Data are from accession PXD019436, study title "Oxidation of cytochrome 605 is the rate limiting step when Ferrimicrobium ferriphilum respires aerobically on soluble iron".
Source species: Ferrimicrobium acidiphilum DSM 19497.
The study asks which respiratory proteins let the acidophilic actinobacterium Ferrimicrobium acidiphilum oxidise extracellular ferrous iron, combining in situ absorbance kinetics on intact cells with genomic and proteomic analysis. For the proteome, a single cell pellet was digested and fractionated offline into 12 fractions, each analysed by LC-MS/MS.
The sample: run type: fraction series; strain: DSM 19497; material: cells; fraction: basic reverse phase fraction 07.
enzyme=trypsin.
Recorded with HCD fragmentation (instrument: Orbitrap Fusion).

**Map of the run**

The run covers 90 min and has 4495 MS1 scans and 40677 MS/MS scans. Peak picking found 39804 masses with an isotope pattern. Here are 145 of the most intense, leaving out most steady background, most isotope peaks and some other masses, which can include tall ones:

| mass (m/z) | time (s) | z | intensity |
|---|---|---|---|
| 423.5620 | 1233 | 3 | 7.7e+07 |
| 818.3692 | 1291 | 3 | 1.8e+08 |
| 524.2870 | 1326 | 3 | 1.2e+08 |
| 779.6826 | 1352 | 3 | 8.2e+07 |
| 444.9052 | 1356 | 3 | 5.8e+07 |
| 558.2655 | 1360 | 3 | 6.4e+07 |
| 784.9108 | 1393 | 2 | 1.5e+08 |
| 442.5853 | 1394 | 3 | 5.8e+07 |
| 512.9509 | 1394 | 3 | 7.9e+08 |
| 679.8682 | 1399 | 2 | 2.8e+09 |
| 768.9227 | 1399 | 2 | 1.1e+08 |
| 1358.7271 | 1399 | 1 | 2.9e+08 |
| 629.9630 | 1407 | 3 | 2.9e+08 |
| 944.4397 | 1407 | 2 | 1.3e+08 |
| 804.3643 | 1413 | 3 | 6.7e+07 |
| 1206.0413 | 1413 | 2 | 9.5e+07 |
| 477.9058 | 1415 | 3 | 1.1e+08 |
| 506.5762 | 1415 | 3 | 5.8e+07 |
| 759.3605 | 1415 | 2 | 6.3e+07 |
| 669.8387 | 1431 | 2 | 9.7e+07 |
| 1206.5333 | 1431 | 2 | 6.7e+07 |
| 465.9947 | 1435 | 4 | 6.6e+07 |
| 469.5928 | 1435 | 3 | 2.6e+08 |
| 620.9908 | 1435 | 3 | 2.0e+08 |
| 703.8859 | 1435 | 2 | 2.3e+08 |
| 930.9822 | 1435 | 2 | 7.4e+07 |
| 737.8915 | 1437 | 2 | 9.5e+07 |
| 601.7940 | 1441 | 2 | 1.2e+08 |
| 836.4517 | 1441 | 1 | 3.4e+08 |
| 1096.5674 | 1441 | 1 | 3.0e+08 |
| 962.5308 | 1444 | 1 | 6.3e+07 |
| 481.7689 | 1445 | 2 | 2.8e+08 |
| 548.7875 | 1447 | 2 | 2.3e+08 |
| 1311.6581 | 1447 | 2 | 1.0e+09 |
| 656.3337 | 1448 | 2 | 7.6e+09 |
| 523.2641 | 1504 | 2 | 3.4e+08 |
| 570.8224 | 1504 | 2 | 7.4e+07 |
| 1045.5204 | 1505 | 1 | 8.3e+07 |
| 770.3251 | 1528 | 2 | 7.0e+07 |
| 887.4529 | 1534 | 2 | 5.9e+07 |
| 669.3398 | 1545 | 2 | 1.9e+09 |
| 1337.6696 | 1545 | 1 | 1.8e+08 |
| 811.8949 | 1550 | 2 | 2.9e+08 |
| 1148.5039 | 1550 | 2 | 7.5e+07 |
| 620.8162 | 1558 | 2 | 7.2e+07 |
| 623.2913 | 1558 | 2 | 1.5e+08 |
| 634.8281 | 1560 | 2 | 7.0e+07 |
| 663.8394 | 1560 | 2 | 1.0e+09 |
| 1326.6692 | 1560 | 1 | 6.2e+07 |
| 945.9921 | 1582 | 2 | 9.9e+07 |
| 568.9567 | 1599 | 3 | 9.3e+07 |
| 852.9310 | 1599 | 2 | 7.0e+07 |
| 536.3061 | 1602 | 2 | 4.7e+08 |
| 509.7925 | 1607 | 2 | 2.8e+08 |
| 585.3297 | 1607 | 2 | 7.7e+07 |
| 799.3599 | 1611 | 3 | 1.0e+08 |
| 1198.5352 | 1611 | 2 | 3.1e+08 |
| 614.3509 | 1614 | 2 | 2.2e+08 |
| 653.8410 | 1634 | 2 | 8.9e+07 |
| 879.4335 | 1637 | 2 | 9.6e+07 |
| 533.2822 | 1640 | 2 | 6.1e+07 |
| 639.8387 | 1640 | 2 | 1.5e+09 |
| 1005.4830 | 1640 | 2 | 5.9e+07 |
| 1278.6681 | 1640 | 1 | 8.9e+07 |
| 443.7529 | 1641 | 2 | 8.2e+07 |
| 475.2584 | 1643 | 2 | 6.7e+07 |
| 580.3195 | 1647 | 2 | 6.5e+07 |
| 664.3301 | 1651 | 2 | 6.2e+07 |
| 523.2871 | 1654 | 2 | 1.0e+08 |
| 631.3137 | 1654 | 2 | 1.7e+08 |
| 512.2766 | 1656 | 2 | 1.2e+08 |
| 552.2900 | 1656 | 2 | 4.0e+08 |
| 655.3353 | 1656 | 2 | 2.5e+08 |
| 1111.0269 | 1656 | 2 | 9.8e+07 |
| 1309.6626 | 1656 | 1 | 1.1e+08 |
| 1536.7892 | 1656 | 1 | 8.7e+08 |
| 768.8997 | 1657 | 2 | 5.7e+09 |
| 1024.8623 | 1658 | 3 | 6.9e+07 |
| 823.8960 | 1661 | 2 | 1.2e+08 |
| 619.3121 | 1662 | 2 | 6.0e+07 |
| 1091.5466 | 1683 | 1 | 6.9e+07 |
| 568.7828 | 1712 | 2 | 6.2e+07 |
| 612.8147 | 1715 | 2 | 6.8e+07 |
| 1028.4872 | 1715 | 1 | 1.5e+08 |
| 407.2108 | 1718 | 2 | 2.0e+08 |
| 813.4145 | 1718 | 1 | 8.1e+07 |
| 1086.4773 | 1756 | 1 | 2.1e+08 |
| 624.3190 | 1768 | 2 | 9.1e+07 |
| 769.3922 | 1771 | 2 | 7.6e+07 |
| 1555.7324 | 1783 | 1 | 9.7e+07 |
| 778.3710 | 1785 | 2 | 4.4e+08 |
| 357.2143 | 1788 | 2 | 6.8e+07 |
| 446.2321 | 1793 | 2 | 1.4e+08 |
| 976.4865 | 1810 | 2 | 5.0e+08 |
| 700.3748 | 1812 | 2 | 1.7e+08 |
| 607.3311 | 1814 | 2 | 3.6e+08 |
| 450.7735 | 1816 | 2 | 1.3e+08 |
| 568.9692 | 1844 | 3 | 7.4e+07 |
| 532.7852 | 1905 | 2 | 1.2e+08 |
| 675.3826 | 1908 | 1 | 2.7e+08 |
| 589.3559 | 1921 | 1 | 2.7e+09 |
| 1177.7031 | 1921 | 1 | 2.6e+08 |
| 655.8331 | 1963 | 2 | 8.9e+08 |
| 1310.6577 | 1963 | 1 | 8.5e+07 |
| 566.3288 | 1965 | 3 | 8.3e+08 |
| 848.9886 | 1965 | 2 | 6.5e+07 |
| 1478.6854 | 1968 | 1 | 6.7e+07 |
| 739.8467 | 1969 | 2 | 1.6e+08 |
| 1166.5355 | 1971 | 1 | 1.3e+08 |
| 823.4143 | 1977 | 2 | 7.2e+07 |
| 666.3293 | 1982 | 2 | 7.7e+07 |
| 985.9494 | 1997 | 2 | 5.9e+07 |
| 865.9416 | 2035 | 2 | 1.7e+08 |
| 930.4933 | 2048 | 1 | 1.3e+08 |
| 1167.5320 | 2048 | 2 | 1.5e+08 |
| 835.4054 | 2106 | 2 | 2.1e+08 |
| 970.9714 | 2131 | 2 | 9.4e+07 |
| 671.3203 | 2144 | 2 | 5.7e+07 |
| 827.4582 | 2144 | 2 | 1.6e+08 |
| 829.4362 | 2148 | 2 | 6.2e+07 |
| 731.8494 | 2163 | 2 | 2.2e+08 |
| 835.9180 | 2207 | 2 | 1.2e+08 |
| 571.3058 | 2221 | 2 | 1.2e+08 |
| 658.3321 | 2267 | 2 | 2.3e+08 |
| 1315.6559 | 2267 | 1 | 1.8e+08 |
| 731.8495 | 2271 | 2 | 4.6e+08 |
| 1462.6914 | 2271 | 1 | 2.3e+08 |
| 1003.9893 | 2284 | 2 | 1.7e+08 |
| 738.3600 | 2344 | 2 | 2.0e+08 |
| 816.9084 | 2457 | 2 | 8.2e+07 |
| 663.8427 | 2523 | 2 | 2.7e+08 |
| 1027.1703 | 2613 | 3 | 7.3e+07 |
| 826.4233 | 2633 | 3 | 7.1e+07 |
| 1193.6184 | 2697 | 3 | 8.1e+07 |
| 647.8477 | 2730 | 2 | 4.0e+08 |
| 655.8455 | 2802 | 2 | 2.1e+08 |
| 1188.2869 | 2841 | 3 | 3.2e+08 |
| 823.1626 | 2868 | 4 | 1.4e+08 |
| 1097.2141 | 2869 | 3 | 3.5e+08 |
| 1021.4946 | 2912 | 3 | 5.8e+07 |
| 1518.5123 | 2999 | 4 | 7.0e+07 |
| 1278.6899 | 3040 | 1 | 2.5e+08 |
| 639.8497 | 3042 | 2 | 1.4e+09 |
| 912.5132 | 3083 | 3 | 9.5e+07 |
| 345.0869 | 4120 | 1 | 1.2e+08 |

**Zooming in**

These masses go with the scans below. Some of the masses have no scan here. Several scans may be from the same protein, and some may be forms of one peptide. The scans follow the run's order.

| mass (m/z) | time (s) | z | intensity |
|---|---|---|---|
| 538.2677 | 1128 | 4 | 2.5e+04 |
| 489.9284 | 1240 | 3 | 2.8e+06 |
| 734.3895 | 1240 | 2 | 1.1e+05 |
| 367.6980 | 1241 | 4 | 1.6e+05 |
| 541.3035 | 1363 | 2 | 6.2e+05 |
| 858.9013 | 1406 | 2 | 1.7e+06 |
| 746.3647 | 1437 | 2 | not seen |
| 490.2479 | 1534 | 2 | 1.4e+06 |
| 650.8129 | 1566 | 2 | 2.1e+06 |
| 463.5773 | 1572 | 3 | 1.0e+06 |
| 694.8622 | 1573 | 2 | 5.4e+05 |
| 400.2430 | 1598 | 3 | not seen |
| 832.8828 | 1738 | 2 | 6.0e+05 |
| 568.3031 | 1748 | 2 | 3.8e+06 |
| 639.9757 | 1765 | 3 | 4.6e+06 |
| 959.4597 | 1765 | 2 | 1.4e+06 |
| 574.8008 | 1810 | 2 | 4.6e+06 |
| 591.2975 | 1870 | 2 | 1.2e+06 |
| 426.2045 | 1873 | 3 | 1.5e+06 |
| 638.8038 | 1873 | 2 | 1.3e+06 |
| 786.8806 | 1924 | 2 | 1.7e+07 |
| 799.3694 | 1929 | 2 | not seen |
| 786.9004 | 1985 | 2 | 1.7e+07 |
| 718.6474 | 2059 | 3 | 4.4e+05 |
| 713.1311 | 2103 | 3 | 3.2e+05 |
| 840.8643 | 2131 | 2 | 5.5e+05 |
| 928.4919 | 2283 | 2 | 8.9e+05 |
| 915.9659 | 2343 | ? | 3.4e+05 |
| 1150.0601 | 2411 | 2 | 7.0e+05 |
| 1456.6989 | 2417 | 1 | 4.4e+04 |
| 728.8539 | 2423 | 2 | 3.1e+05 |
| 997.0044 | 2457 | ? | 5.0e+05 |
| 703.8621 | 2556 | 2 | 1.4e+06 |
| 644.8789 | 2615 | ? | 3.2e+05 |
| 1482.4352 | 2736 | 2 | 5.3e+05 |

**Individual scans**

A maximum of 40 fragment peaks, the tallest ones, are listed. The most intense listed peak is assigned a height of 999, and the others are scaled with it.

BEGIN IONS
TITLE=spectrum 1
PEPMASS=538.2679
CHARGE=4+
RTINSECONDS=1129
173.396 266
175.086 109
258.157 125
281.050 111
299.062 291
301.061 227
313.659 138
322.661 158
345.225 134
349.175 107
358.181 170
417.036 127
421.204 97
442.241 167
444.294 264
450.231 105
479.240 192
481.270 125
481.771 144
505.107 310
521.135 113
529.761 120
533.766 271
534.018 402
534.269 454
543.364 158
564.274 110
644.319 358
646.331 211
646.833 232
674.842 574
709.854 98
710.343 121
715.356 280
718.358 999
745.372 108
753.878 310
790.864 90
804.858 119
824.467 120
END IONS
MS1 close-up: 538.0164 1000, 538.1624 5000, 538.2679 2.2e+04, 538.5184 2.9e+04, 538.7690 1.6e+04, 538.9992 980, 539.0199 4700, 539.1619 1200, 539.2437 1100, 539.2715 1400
Candidates, best first:
  TRPSW(+15.99)ASGSNEHGSHVVGLR (moderate, 70%)
Source protein: Proline--tRNA ligase (proS, A0A0D8FWE4), if the peptide is right
Ion assignments:
258.157 → b2
313.659 → b5-H2O++
322.661 → b5++
345.225 → y3
349.175 → b6-H2O++
358.181 → b6++
421.204 → b8-H2O++
442.241 → b4
444.294 → y4
450.231 → y13+++
479.240 → y14+++
481.270 → y9++
481.771 → y9++ isotope
533.766 → p-H2O++++
534.018 → p-NH3++++
534.269 → p-NH3++++ isotope
543.364 → y5
644.319 → b5
646.331 → y12++
646.833 → y12++ isotope
674.842 → y13++
715.356 → b6
718.358 → y14++
745.372 → y15-NH3++
753.878 → y15++
824.467 → y8

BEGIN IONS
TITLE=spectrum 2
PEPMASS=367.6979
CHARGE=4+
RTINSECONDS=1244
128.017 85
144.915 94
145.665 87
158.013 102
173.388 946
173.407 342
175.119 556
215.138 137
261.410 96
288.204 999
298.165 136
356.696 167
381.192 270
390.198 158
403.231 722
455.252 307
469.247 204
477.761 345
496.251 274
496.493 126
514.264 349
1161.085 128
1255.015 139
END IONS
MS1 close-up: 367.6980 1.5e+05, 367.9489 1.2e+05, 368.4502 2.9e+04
Candidates, best first:
  LEHKPQGFQDLR (high, 90%)
Source protein: Protease 2 (ptrB, A0A0D8FYJ7)
Ion assignments:
175.119 → y1
215.138 → a2
288.204 → y2
403.231 → y3
469.247 → b8++
514.264 → y4-NH3

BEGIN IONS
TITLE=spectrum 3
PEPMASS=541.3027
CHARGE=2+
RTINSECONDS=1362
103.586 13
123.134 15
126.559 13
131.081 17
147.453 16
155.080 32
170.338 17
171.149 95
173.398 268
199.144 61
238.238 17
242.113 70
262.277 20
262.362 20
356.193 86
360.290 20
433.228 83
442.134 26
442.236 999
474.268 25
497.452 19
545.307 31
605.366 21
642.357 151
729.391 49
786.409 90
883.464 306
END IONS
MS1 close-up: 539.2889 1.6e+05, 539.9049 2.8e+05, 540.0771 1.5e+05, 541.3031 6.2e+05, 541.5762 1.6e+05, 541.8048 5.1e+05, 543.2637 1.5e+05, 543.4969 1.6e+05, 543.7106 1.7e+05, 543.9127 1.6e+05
Candidates, best first:
  VVPGSPAIGER (very high, 99%)
Source protein: Nucleoside triphosphate pyrophosphohydrolase (mazG, A0A0D8FXT1)
Ion assignments:
155.080 → int. PG
171.149 → a2
199.144 → b2
242.113 → int. PGS
356.193 → y7-H2O++
433.228 → y9-H2O++
442.236 → y9++
474.268 → y4
545.307 → y5
642.357 → y6
729.391 → y7
786.409 → y8
883.464 → y9

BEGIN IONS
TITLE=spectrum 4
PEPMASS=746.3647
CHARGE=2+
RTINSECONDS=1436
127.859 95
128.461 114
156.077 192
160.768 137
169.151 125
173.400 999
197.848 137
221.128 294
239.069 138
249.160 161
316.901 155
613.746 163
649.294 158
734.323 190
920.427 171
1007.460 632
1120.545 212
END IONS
Candidates, best first:
  VTGNLSSVAQ(+0.98)QC(+57.02)AR (low, 45%)
  VTGNLSSVAQQ(+0.98)C(+57.02)AR (low, 45%)
The doubt is over which residue is modified.
Source protein: Regulatory protein AsnC (asnC, A0A0D8FZ08)
Ion assignments for the first candidate:
734.323 → y6
920.427 → y8
1007.460 → y9
1120.545 → y10

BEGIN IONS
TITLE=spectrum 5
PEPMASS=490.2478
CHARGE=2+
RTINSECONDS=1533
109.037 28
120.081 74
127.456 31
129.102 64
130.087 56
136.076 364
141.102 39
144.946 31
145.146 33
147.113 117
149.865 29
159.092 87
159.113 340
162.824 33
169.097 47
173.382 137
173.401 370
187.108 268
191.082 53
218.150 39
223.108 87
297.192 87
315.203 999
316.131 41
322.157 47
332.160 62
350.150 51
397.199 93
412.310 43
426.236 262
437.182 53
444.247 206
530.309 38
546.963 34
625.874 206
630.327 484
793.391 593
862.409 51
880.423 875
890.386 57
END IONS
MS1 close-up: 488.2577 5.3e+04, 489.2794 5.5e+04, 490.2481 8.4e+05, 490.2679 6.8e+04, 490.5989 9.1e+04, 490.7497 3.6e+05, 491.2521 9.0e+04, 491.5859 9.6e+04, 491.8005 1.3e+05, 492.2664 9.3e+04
Candidates, best first:
  VSYWEPAK (very high, 99%)
Source protein: Protease 2 (ptrB, A0A0D8FYJ7)
Ion assignments:
129.102 → y1-H2O
130.087 → y1-NH3
136.076 → imm. Y
147.113 → y1
159.092 → imm. W
159.113 → a2
169.097 → b2-H2O
187.108 → b2
218.150 → y2
297.192 → y3-H2O
315.203 → y3
316.131 → int. WE
322.157 → int. YW-CO
332.160 → b3-H2O
350.150 → int. YW
397.199 → y6++
426.236 → y4-H2O
437.182 → int. SYW
444.247 → y4
630.327 → y5
793.391 → y6
862.409 → y7-H2O
880.423 → y7

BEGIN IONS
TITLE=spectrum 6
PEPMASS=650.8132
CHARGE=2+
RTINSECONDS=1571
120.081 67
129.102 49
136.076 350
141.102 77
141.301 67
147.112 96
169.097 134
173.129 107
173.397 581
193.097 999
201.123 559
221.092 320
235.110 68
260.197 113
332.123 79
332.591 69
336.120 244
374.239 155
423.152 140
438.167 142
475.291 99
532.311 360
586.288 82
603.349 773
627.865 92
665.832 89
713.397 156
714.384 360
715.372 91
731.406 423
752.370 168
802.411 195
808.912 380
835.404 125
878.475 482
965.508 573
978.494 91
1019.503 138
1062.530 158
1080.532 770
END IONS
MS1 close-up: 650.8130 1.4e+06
Candidates, best first:
  GYDSFQAGTNLK (very high, 99%)
Source protein: RNA polymerase sigma factor (sigR, A0A0D8FUK9)
Ion assignments:
120.081 → imm. F
129.102 → y1-H2O
136.076 → imm. Y
147.112 → y1
193.097 → a2
221.092 → b2
235.110 → int. SF
260.197 → y2
336.120 → b3
374.239 → y3
423.152 → b4
475.291 → y4
532.311 → y5
603.349 → y6
713.397 → y7-H2O
714.384 → y7-NH3
731.406 → y7
878.475 → y8
965.508 → y9
1062.530 → y10-H2O
1080.532 → y10

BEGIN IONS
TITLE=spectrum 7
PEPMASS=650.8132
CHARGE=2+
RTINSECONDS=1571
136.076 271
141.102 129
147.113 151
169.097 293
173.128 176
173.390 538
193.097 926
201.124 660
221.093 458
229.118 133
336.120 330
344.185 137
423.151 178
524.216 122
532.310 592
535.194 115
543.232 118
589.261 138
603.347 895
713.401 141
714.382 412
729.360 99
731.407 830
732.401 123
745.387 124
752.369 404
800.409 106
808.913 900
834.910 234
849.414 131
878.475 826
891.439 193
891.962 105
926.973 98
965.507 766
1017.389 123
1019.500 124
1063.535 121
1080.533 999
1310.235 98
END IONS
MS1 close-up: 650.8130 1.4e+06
Same precursor as scan 6 and at about the same time. Recurring here: scan 6's b4, y1, y5, y6, y7, y8, y9 and y10.
Candidates, best first:
  GYDSFQAGTNLK (very high, 99%)
Source protein: RNA polymerase sigma factor (sigR, A0A0D8FUK9)
Ion assignments:
136.076 → imm. Y
147.113 → y1
193.097 → a2
221.093 → b2
336.120 → b3
423.151 → b4
532.310 → y5
603.347 → y6
713.401 → y7-H2O
714.382 → y7-NH3
731.407 → y7
878.475 → y8
965.507 → y9
1080.533 → y10

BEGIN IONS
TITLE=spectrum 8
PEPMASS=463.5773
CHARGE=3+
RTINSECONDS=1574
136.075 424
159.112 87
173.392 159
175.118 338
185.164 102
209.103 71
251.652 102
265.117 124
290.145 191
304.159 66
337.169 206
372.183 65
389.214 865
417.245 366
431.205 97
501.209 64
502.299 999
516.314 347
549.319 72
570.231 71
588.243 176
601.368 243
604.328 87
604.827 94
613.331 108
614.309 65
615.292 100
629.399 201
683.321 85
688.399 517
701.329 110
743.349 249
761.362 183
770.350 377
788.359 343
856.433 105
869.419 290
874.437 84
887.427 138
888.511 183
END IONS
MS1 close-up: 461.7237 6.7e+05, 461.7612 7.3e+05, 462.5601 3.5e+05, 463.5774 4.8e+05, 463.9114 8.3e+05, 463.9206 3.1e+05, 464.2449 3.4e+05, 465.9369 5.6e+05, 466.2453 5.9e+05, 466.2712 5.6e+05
Candidates, best first:
  YEAHSISVIVDR (very high, 99%)
Source protein: UvrABC system protein A (uvrA, A0A0D8FX64)
Ion assignments:
136.075 → imm. Y
175.118 → y1
209.103 → int. AH
251.652 → y4++
265.117 → a2
290.145 → y2
389.214 → y3
501.209 → b4
502.299 → y4
570.231 → b5-H2O
588.243 → b5
601.368 → y5
604.328 → y11-H2O++
604.827 → y11-H2O++ isotope
613.331 → y11++
683.321 → b6-H2O
688.399 → y6
701.329 → b6
770.350 → b7-H2O
788.359 → b7
869.419 → b8-H2O
887.427 → b8
888.511 → y8

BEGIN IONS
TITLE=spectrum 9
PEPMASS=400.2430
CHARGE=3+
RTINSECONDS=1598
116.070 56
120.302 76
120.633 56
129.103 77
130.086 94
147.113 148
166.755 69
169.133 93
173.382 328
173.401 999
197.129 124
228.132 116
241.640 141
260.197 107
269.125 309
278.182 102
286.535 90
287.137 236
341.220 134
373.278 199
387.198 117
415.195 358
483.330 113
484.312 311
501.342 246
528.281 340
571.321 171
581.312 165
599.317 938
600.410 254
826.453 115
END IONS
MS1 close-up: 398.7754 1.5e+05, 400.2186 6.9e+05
Candidates, best first:
  ERQ(+0.98)IAVQILK (high, 85%)
  ER(+0.98)QIAVQILK (very low, 5%)
The doubt is over which residue is modified.
Source protein: UvrABC system protein A (uvrA, A0A0D8FX64)
Ion assignments for the first candidate:
129.103 → y1-H2O
130.086 → y1-NH3
147.113 → y1
260.197 → y2
269.125 → b2-NH3
341.220 → int. VQI
373.278 → y3
387.198 → a3
415.195 → b3
483.330 → y4-H2O
484.312 → y4-NH3
501.342 → y4
528.281 → b4
571.321 → a5
581.312 → b5-H2O
599.317 → b5
600.410 → y5
826.453 → b7

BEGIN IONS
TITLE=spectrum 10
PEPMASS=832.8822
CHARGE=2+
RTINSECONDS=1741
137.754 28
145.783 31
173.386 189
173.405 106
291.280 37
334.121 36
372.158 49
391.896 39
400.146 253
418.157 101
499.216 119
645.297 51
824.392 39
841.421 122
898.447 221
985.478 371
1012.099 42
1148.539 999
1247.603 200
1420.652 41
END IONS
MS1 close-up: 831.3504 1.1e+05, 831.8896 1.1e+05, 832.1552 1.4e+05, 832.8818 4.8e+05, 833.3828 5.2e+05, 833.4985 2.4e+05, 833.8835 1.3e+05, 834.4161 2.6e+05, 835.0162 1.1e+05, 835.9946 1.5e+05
Candidates, best first:
  DSNTVYSGPVYYSGR (high, 90%)
Source protein: Pseudomonalisin (pcp3, A0A0D8FWC4)
Ion assignments:
400.146 → b4-H2O
418.157 → b4
499.216 → b5-H2O
645.297 → y5
824.392 → y7-NH3
841.421 → y7
898.447 → y8
985.478 → y9
1148.539 → y10
1247.603 → y11

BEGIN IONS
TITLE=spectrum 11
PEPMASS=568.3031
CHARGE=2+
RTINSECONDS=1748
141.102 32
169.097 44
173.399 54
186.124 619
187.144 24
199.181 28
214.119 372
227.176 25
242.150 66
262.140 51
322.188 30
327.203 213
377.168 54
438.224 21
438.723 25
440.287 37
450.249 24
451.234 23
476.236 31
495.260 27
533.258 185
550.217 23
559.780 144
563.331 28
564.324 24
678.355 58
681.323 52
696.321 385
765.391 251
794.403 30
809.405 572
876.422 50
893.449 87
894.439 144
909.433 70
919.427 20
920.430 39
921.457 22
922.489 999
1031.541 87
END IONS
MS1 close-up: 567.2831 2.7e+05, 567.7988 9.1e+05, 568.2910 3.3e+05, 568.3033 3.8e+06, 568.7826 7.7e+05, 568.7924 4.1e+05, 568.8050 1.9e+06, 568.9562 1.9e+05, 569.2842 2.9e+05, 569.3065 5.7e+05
Candidates, best first:
  NVILYGVDDK (very high, 99%)
Source protein: UvrABC system protein A (uvrA, A0A0D8FX64)
Ion assignments:
186.124 → a2
199.181 → int. IL-CO
214.119 → b2
227.176 → int. IL
262.140 → y2
327.203 → b3
377.168 → y3
440.287 → b4
476.236 → y4
533.258 → y5
696.321 → y6
809.405 → y7
922.489 → y8
Likely interfering peptide: QVDLDAFSNK, 2+, precursor 568.78. Ions: y4 495.260, y6 681.323, y7 794.403, y8 909.433

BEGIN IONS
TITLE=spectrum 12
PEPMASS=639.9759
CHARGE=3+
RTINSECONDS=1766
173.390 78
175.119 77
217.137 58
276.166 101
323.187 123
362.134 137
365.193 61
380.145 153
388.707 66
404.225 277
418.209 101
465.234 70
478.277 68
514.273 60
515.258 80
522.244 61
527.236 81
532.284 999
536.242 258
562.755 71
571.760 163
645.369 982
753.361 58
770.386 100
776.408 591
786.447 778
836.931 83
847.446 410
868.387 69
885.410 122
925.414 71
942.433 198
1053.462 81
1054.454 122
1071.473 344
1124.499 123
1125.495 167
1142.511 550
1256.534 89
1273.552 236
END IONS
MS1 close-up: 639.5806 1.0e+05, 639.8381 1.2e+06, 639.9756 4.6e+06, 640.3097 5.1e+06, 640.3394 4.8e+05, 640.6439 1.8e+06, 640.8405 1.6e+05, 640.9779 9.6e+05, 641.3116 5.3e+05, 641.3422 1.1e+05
Candidates, best first:
  QVHLYEDGEAMIQQTR (very high, 99%)
Source protein: Aspartyl/glutamyl-tRNA(Asn/Gln) amidotransferase subunit B (gatB, A0A0D8FYL8)
Ion assignments:
175.119 → y1
276.166 → y2
323.187 → y5++
365.193 → b3
388.707 → y6++
404.225 → y3
478.277 → b4
514.273 → y4-H2O
515.258 → y4-NH3
527.236 → b9-H2O++
532.284 → y4
536.242 → b9++
562.755 → b10-H2O++
571.760 → b10++
645.369 → y5
753.361 → b6-NH3
770.386 → b6
776.408 → y6
847.446 → y7
868.387 → b7-NH3
885.410 → b7
925.414 → b8-NH3
942.433 → b8
1053.462 → b9-H2O
1054.454 → b9-NH3
1071.473 → b9
1124.499 → b10-H2O
1125.495 → b10-NH3
1142.511 → b10
1256.534 → b11-NH3
1273.552 → b11

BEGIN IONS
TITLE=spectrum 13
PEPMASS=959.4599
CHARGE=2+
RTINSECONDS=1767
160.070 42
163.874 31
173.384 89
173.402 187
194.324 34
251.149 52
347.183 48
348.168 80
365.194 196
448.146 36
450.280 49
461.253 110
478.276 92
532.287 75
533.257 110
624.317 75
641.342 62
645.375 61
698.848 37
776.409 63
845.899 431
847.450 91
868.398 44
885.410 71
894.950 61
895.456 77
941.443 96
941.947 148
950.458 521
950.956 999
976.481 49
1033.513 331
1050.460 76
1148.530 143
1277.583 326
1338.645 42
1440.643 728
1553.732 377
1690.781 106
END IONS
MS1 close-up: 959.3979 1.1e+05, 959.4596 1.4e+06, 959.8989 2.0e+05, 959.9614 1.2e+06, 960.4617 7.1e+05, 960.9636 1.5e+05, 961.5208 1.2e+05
The same neutral mass as scan 12, in a different charge state and at about the same time. Recurring here: scan 12's b3, b4, b7, y4, y5, y6 and y7.
Candidates, best first:
  QVHLYEDGEAMIQQTR (very high, 99%)
Source protein: Aspartyl/glutamyl-tRNA(Asn/Gln) amidotransferase subunit B (gatB, A0A0D8FYL8)
Ion assignments:
251.149 → int. HL
347.183 → b3-H2O
348.168 → b3-NH3
365.194 → b3
461.253 → b4-NH3
478.276 → b4
532.287 → y4
624.317 → b5-NH3
641.342 → b5
645.375 → y5
776.409 → y6
845.899 → y14++
847.450 → y7
868.398 → b7-NH3
885.410 → b7
950.458 → p-H2O++
950.956 → p-NH3++
976.481 → y8
1033.513 → y9
1148.530 → y10
1277.583 → y11
1440.643 → y12
1553.732 → y13
1690.781 → y14

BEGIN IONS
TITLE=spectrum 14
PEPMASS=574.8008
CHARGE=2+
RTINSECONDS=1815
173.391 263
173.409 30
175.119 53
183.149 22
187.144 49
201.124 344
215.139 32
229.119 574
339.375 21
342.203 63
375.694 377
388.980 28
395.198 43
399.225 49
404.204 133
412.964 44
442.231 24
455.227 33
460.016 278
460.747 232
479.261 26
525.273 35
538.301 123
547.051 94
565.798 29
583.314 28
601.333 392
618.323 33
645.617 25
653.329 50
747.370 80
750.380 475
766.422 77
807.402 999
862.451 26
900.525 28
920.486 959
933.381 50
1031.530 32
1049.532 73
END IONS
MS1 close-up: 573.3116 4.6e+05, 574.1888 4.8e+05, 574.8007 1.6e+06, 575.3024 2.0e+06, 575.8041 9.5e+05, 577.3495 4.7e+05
Candidates, best first:
  VELGPDSYLR (very high, 99%)
Source protein: Protoporphyrinogen oxidase (hemY, A0A0D8FXA6)
Ion assignments:
175.119 → y1
201.124 → a2
229.119 → b2
342.203 → b3
375.694 → y6++
395.198 → y7-H2O++
399.225 → b4
404.204 → y7++
460.747 → y8++
525.273 → y9++
538.301 → y4
565.798 → p-H2O++
653.329 → y5
750.380 → y6
807.402 → y7
920.486 → y8
1049.532 → y9

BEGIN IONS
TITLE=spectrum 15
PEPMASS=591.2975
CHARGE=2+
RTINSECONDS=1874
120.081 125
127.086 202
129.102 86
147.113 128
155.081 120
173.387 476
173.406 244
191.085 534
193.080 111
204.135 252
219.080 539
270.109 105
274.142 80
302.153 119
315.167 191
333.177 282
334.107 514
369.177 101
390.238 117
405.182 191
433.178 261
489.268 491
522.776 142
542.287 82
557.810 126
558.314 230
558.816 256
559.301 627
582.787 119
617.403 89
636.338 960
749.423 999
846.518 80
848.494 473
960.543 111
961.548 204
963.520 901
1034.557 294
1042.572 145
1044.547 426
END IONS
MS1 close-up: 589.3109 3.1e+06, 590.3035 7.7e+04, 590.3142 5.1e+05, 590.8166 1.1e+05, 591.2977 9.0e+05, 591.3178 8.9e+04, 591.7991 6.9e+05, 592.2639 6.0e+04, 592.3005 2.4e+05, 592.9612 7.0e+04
Candidates, best first:
  M(+15.99)ADVLFGVEGK (very high, 99%)
Source protein: Proline--tRNA ligase (proS, A0A0D8FWE4)
Ion assignments:
120.081 → imm. F
129.102 → y1-H2O
147.113 → y1
155.081 → b2-CH4SO
191.085 → a2
204.135 → y2
219.080 → b2
270.109 → b3-CH4SO
315.167 → y3-H2O
333.177 → y3
334.107 → b3
369.177 → b4-CH4SO
405.182 → a4
433.178 → b4
489.268 → y5
559.301 → p-CH4SO++
582.787 → p-NH3++
636.338 → y6
749.423 → y7
848.494 → y8
963.520 → y9
1034.557 → y10

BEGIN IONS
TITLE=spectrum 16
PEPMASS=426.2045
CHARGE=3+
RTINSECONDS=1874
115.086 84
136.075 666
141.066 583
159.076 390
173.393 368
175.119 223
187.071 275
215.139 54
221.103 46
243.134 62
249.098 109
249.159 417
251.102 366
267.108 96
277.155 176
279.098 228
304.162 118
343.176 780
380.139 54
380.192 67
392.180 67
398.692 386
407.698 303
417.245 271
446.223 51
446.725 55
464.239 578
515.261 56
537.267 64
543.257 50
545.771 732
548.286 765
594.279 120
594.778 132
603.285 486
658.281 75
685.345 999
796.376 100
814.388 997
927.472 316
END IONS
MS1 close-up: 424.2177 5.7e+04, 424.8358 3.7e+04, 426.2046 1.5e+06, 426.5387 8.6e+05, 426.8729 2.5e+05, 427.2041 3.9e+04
Candidates, best first:
  ADYLEHMLER (very high, 99%)
Source protein: UvrABC system protein A (uvrA, A0A0D8FX64)
Ion assignments:
136.075 → imm. Y
159.076 → a2
175.119 → y1
187.071 → b2
215.139 → int. LE-CO
243.134 → int. LE
249.098 → int. EH-H2O
249.159 → int. YL-CO
251.102 → int. DY-CO
267.108 → int. EH
277.155 → int. YL
279.098 → int. DY
304.162 → y2
343.176 → y5++
380.192 → int. LEH
392.180 → int. DYL
398.692 → y6-H2O++
407.698 → y6++
417.245 → y3
464.239 → y7++
543.257 → int. YLEH
545.771 → y8++
548.286 → y4
594.279 → y9-H2O++
594.778 → y9-H2O++ isotope
603.285 → y9++
685.345 → y5
796.376 → y6-H2O
814.388 → y6
927.472 → y7

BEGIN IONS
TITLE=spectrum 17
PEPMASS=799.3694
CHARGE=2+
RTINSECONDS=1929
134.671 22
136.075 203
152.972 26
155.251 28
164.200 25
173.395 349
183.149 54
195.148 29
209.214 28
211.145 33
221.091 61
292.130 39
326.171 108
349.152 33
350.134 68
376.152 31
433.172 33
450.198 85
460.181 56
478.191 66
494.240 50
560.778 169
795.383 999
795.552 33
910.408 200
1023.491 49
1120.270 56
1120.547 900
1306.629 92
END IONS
Candidates, best first:
  GAYGEPIDPGFSTMR (very high, 99%)
Source protein: Protease 2 (ptrB, A0A0D8FYJ7)
Ion assignments:
136.075 → imm. Y
183.149 → int. PI-CO
211.145 → int. PI
221.091 → int. YG
292.130 → b3
326.171 → int. PID
349.152 → b4
350.134 → int. YGE
450.198 → a5
460.181 → b5-H2O
478.191 → b5
494.240 → y4
560.778 → y10++
795.383 → y7
910.408 → y8
1023.491 → y9
1120.547 → y10

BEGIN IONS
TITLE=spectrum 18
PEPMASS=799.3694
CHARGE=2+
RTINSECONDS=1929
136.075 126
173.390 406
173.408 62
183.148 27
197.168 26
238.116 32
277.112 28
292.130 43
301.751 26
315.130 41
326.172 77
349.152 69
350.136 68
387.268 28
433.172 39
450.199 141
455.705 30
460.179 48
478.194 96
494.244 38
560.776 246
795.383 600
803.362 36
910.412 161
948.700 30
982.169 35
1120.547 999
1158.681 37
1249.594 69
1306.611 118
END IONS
The same precursor as scan 17 and at about the same time. Shared peaks include that scan's b3, b4, b5, y4, y7, y8, y10 and y10++.
Candidates, best first:
  GAYGEPIDPGFSTMR (high, 90%)
Source protein: Protease 2 (ptrB, A0A0D8FYJ7)
Ion assignments:
136.075 → imm. Y
292.130 → b3
326.172 → int. PID
349.152 → b4
350.136 → int. YGE
450.199 → a5
455.705 → y8++
460.179 → b5-H2O
478.194 → b5
494.244 → y4
560.776 → y10++
795.383 → y7
803.362 → b8
910.412 → y8
1120.547 → y10
1249.594 → y11
1306.611 → y12

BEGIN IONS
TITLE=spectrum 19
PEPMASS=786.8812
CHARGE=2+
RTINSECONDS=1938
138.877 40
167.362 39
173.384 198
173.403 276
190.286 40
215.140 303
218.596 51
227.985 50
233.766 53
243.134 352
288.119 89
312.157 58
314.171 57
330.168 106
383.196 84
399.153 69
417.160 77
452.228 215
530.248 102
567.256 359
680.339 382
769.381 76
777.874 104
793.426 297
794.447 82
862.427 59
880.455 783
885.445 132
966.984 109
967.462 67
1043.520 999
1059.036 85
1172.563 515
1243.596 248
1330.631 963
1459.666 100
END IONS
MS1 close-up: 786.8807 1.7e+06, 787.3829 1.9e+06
Candidates, best first:
  IESAEYSLIDYNR (very high, 99%)
Source protein: Aspartyl/glutamyl-tRNA(Asn/Gln) amidotransferase subunit B (gatB, A0A0D8FYL8)
Ion assignments:
215.140 → a2
243.134 → b2
288.119 → int. ESA
312.157 → b3-H2O
330.168 → b3
383.196 → b4-H2O
417.160 → int. ESAE
452.228 → y3
530.248 → b5
567.256 → y4
680.339 → y5
777.874 → p-H2O++
793.426 → y6
880.455 → y7
1043.520 → y8
1172.563 → y9
1243.596 → y10
1330.631 → y11
1459.666 → y12

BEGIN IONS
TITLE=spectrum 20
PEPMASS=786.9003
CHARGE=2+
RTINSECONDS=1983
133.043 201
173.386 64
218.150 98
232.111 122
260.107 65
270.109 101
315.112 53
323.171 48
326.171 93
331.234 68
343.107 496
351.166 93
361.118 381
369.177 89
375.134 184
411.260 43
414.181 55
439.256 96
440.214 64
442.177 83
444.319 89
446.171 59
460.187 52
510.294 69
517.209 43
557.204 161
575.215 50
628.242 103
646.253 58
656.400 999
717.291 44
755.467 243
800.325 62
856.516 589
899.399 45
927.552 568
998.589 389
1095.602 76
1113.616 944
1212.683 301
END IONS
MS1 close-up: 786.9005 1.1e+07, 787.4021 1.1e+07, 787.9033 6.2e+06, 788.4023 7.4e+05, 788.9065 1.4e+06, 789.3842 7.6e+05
Candidates, best first:
  EAC(+57.02)VDAATVPDLIAK (very high, 99%)
Source protein: Aspartyl/glutamyl-tRNA(Asn/Gln) amidotransferase subunit B (gatB, A0A0D8FYL8)
Ion assignments:
133.043 → imm. C(cam)
218.150 → y2
232.111 → int. C(+57.02)V-CO
260.107 → int. C(+57.02)V
326.171 → int. PDL
331.234 → y3
343.107 → b3-H2O
361.118 → b3
375.134 → int. C(+57.02)VD
439.256 → int. PDLI
442.177 → b4-H2O
444.319 → y4
446.171 → int. AC(+57.02)VD
460.187 → b4
510.294 → int. PDLIA
557.204 → b5-H2O
575.215 → b5
628.242 → b6-H2O
646.253 → b6
656.400 → y6
717.291 → b7
755.467 → y7
800.325 → b8-H2O
856.516 → y8
899.399 → b9-H2O
927.552 → y9
998.589 → y10
1095.602 → y11-H2O
1113.616 → y11
1212.683 → y12

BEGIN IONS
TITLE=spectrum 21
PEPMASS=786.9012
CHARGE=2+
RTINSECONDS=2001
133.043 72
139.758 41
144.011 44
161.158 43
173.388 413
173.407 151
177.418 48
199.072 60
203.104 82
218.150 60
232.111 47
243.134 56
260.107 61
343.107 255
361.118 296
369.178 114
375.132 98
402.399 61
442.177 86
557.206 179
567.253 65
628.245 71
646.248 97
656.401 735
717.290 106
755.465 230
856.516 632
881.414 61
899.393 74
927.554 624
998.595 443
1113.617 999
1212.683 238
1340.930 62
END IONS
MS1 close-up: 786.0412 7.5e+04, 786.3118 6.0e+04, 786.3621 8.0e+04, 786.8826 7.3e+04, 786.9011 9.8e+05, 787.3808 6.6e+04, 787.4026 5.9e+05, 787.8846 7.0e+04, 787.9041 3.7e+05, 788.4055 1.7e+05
The same precursor as scan 20 and at about the same time. Recurring here: that scan's y2, y6, y7, y8, y9, y10, y11 and y12.
Candidates, best first:
  EAC(+57.02)VDAATVPDLIAK (very high, 99%)
Source protein: Aspartyl/glutamyl-tRNA(Asn/Gln) amidotransferase subunit B (gatB, A0A0D8FYL8)
Ion assignments:
133.043 → imm. C(cam)
218.150 → y2
232.111 → int. C(+57.02)V-CO
260.107 → int. C(+57.02)V
343.107 → b3-H2O
361.118 → b3
375.132 → int. C(+57.02)VD
442.177 → b4-H2O
557.206 → b5-H2O
628.245 → b6-H2O
646.248 → b6
656.401 → y6
717.290 → b7
755.465 → y7
856.516 → y8
899.393 → b9-H2O
927.554 → y9
998.595 → y10
1113.617 → y11
1212.683 → y12

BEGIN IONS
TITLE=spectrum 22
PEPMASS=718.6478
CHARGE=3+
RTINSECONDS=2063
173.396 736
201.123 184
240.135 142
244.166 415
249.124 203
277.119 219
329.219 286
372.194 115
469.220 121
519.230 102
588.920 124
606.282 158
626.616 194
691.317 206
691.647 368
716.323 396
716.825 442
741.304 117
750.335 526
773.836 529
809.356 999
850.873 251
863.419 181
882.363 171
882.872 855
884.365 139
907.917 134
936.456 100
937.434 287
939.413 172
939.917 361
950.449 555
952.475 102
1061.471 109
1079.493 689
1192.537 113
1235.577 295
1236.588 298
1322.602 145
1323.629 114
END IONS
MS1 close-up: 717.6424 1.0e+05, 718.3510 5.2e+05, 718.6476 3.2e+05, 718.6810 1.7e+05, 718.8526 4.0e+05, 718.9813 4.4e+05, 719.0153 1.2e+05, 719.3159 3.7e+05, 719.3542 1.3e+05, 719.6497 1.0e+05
Candidates, best first:
  EFIM(+15.99)ADGYSFDVDRDAMR (high, 90%)
Source protein: Proline--tRNA ligase (proS, A0A0D8FWE4)
Ion assignments:
249.124 → a2
277.119 → b2
372.194 → b3-H2O
519.230 → b4-H2O
588.920 → y15+++
606.282 → y10++
626.616 → y16+++
716.323 → y12++
716.825 → y12++ isotope
773.836 → y13++
809.356 → y14++
850.873 → y15-CH4SO++
882.872 → y15++
939.413 → y16++
939.917 → y16++ isotope

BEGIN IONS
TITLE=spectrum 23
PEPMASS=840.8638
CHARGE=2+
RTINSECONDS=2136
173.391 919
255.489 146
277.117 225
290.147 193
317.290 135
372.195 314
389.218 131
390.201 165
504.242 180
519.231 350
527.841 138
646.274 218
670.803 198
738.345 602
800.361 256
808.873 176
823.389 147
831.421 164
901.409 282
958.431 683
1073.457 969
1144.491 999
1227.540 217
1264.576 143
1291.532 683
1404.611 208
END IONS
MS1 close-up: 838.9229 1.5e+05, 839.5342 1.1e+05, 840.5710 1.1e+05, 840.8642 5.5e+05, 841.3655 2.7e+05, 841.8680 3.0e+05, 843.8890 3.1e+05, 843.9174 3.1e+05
Candidates, best first:
  EFIM(+15.99)ADGYSFDVDR (very high, 99%)
Source protein: Proline--tRNA ligase (proS, A0A0D8FWE4)
Ion assignments:
277.117 → b2
290.147 → y2
372.195 → b3-H2O
389.218 → y3
390.201 → b3
504.242 → y4
519.231 → b4-H2O
646.274 → y11++
738.345 → y6
808.873 → p-CH4SO++
901.409 → y7
958.431 → y8
1073.457 → y9
1144.491 → y10
1227.540 → y11-CH4SO
1291.532 → y11
1404.611 → y12

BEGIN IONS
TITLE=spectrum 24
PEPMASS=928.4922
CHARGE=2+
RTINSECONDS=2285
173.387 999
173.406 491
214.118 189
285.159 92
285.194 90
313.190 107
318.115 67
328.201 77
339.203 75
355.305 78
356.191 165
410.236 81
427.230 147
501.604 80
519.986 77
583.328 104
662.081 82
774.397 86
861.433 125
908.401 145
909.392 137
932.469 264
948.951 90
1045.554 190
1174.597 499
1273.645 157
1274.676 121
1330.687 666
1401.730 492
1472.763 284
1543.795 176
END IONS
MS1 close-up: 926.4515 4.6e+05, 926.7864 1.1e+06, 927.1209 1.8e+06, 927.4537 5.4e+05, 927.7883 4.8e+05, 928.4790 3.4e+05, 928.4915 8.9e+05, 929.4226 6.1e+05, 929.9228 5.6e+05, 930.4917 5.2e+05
Candidates, best first:
  VGGVAAAGVELASVEELER (very high, 99%)
Source protein: UDP-N-acetylenolpyruvoylglucosamine reductase (murB, A0A0D8FWK6)
Ion assignments:
214.118 → b3
285.194 → a4
313.190 → b4
583.328 → b8
774.397 → y6
861.433 → y7
932.469 → y8
1045.554 → y9
1174.597 → y10
1330.687 → y12
1401.730 → y13
1472.763 → y14
1543.795 → y15

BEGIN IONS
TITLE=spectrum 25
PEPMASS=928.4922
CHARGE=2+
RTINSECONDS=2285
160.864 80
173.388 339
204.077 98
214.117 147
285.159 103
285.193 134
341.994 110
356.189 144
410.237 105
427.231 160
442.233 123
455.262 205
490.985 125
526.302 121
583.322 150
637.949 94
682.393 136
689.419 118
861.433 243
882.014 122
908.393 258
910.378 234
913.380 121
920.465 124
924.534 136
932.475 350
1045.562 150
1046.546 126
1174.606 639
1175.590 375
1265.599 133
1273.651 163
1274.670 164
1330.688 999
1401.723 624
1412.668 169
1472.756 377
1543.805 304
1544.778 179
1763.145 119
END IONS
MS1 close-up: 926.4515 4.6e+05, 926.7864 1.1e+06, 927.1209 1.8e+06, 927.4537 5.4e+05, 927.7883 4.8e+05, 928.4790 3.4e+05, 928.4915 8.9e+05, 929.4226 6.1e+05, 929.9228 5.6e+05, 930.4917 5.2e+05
Same precursor as scan 24 and at about the same time. Shared peaks include that scan's y7, y8, y9, y10, y12, y13, y14 and y15.
Candidates, best first:
  VGGVAAAGVELASVEELER (very high, 99%)
Source protein: UDP-N-acetylenolpyruvoylglucosamine reductase (murB, A0A0D8FWK6)
Ion assignments:
214.117 → b3
285.159 → int. GGVA
455.262 → b6
526.302 → b7
583.322 → b8
682.393 → b9
861.433 → y7
932.475 → y8
1045.562 → y9
1174.606 → y10
1273.651 → y11
1330.688 → y12
1401.723 → y13
1472.756 → y14
1543.805 → y15

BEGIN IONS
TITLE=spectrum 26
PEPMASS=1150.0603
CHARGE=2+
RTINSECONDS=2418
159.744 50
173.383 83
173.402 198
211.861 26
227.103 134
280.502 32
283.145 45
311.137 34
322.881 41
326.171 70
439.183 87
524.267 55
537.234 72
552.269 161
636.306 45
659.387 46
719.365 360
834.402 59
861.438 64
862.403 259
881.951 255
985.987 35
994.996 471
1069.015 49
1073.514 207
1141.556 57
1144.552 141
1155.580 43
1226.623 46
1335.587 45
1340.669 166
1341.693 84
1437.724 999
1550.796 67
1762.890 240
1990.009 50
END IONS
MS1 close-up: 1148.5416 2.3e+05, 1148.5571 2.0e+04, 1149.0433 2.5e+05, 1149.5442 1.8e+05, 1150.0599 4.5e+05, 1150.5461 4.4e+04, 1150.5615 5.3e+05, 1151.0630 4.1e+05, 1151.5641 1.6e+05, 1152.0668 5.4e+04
Candidates, best first:
  YFPEPDLPPVAPDSDLIEER (high, 90%)
Source protein: Aspartyl/glutamyl-tRNA(Asn/Gln) amidotransferase subunit B (gatB, A0A0D8FYL8)
Ion assignments:
227.103 → int. PE
283.145 → a2
311.137 → b2
326.171 → int. PDL
439.183 → int. PEPD
537.234 → b4
552.269 → int. PEPDL
719.365 → y13++
834.402 → a7
861.438 → y7
862.403 → b7
881.951 → y16++
985.987 → y18-H2O++
994.996 → y18++
1073.514 → y9
1141.556 → p-NH3++
1144.552 → y10
1155.580 → b10
1226.623 → b11
1340.669 → y12
1437.724 → y13
1550.796 → y14
1762.890 → y16

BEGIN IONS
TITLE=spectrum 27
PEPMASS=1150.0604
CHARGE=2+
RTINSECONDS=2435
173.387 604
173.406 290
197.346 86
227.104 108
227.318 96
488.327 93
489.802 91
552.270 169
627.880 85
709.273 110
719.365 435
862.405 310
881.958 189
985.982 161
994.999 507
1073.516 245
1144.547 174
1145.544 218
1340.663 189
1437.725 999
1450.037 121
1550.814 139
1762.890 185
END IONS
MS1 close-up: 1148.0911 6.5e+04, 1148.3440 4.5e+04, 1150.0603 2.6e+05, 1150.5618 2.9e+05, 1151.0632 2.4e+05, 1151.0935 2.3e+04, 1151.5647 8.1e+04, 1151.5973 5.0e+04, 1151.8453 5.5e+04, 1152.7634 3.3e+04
The same precursor as scan 26 and at about the same time. Shared peaks include that scan's y10, y12, y13, y13++, y14, y16, y16++ and y18++.
Candidates, best first:
  YFPEPDLPPVAPDSDLIEER (high, 90%)
Source protein: Aspartyl/glutamyl-tRNA(Asn/Gln) amidotransferase subunit B (gatB, A0A0D8FYL8)
Ion assignments:
227.104 → int. PE
552.270 → int. PEPDL
719.365 → y13++
862.405 → b7
881.958 → y16++
985.982 → y18-H2O++
994.999 → y18++
1073.516 → y9
1144.547 → y10
1145.544 → y10 isotope
1340.663 → y12
1437.725 → y13
1550.814 → y14
1762.890 → y16

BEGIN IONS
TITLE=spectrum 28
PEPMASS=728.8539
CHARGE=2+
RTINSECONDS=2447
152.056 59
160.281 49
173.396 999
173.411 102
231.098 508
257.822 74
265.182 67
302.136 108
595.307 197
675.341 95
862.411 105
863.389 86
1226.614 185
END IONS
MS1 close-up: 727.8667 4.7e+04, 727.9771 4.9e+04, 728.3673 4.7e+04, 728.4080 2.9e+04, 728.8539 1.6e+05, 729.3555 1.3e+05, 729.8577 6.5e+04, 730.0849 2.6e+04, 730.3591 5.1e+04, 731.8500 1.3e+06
Relative to scan 26, the neutral mass is about 842.41 Da lighter. Recurring here: scan 26's b7 and b11. Shifted by that mass: that scan's y9 to 231.098 (y2 here), y10 to 302.136 (y3 here), y13 to 595.307 (y6 here).
Candidates, best first:
  YFPEPDLPPVAPD (high, 90%)
Source protein: Aspartyl/glutamyl-tRNA(Asn/Gln) amidotransferase subunit B (gatB, A0A0D8FYL8)
Ion assignments:
231.098 → y2
302.136 → y3
595.307 → y6
862.411 → b7
1226.614 → b11

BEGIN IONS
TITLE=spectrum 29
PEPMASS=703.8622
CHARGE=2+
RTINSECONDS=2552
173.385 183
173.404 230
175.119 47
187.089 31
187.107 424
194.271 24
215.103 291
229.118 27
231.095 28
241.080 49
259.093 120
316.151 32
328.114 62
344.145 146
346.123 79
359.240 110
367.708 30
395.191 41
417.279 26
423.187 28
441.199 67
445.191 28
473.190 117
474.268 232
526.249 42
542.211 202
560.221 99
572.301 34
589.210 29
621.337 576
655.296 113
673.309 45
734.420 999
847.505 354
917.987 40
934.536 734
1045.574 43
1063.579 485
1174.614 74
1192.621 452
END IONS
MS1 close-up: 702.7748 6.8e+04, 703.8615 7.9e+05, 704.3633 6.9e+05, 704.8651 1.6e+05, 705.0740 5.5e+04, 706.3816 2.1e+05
Candidates, best first:
  DVEESILFDAIR (very high, 99%)
Source protein: Transcriptional regulatory protein DegU (degU, A0A0D8FQ61)
Ion assignments:
175.119 → y1
187.107 → a2
215.103 → b2
229.118 → int. VE
241.080 → int. EE-H2O
259.093 → int. EE
316.151 → a3
328.114 → int. EES-H2O
344.145 → b3
346.123 → int. EES
359.240 → y3
445.191 → a4
473.190 → b4
474.268 → y4
542.211 → b5-H2O
560.221 → b5
621.337 → y5
655.296 → b6-H2O
673.309 → b6
734.420 → y6
847.505 → y7
934.536 → y8
1045.574 → y9-H2O
1063.579 → y9
1174.614 → y10-H2O
1192.621 → y10

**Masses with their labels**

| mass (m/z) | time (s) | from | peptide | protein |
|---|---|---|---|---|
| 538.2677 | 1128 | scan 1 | TRPSW(+15.99)ASGSNEHGSHVVGLR (uncertain) | proS, if the peptide is right |
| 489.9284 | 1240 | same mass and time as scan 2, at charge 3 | LEHKPQGFQDLR | ptrB |
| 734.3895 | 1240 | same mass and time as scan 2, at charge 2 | LEHKPQGFQDLR | ptrB |
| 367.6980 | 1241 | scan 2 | LEHKPQGFQDLR | ptrB |
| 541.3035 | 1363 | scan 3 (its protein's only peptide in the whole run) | VVPGSPAIGER | mazG (rests on one peptide) |
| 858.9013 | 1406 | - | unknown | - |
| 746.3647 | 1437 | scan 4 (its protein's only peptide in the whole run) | VTGNLSSVAQ(+0.98)QC(+57.02)AR (site uncertain) | asnC (rests on one peptide) |
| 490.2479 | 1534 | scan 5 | VSYWEPAK | ptrB |
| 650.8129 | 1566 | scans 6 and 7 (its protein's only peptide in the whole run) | GYDSFQAGTNLK | sigR (rests on one peptide) |
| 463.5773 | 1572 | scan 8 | YEAHSISVIVDR | uvrA |
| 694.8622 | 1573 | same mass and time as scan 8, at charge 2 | YEAHSISVIVDR | uvrA |
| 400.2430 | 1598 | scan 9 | ERQ(+0.98)IAVQILK (site uncertain) | uvrA |
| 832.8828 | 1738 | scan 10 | DSNTVYSGPVYYSGR | pcp3 |
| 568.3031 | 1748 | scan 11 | NVILYGVDDK | uvrA |
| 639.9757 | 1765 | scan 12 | QVHLYEDGEAMIQQTR | gatB |
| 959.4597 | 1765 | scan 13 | QVHLYEDGEAMIQQTR | gatB |
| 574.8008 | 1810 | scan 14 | VELGPDSYLR | hemY |
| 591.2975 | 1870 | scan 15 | M(+15.99)ADVLFGVEGK | proS |
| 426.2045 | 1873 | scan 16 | ADYLEHMLER | uvrA |
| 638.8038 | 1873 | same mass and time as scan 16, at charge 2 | ADYLEHMLER | uvrA |
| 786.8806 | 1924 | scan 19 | IESAEYSLIDYNR | gatB |
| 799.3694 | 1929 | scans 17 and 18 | GAYGEPIDPGFSTMR | ptrB |
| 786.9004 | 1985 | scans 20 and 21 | EAC(+57.02)VDAATVPDLIAK | gatB |
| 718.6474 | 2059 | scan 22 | EFIM(+15.99)ADGYSFDVDRDAMR | proS |
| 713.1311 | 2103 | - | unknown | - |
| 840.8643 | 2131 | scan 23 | EFIM(+15.99)ADGYSFDVDR | proS |
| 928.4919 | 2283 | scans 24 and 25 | VGGVAAAGVELASVEELER | murB |
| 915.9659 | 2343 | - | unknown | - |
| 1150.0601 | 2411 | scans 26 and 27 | YFPEPDLPPVAPDSDLIEER | gatB |
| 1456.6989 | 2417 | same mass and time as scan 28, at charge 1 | YFPEPDLPPVAPD | gatB |
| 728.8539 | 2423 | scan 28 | YFPEPDLPPVAPD | gatB |
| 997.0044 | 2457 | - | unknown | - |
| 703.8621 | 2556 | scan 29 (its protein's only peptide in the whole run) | DVEESILFDAIR | degU (rests on one peptide) |
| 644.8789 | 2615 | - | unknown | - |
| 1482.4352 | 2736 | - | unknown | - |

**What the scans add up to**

- Scans 2, 5, 17 and 18: 3 peptides of Protease 2 (ptrB, A0A0D8FYJ7). These scans cover residues 489-503, 534-545 and 657-664 of its 718 residues.
- Scans 8, 9, 11 and 16: 4 peptides of UvrABC system protein A (uvrA, A0A0D8FX64). These scans cover residues 198-209, 320-329, 351-360 and 457-466 of its 946 residues.
- Scans 12, 13, 19, 20, 21, 26, 27 and 28: 5 peptides of Aspartyl/glutamyl-tRNA(Asn/Gln) amidotransferase subunit B (gatB, A0A0D8FYL8). These scans cover residues 145-157, 245-260, 283-302 and 400-414 of its 487 residues.
- Scans 15, 22 and 23: 3 peptides of Proline--tRNA ligase (proS, A0A0D8FWE4). These scans cover residues 89-99 and 153-170 of its 572 residues. Scan 1 may belong here too.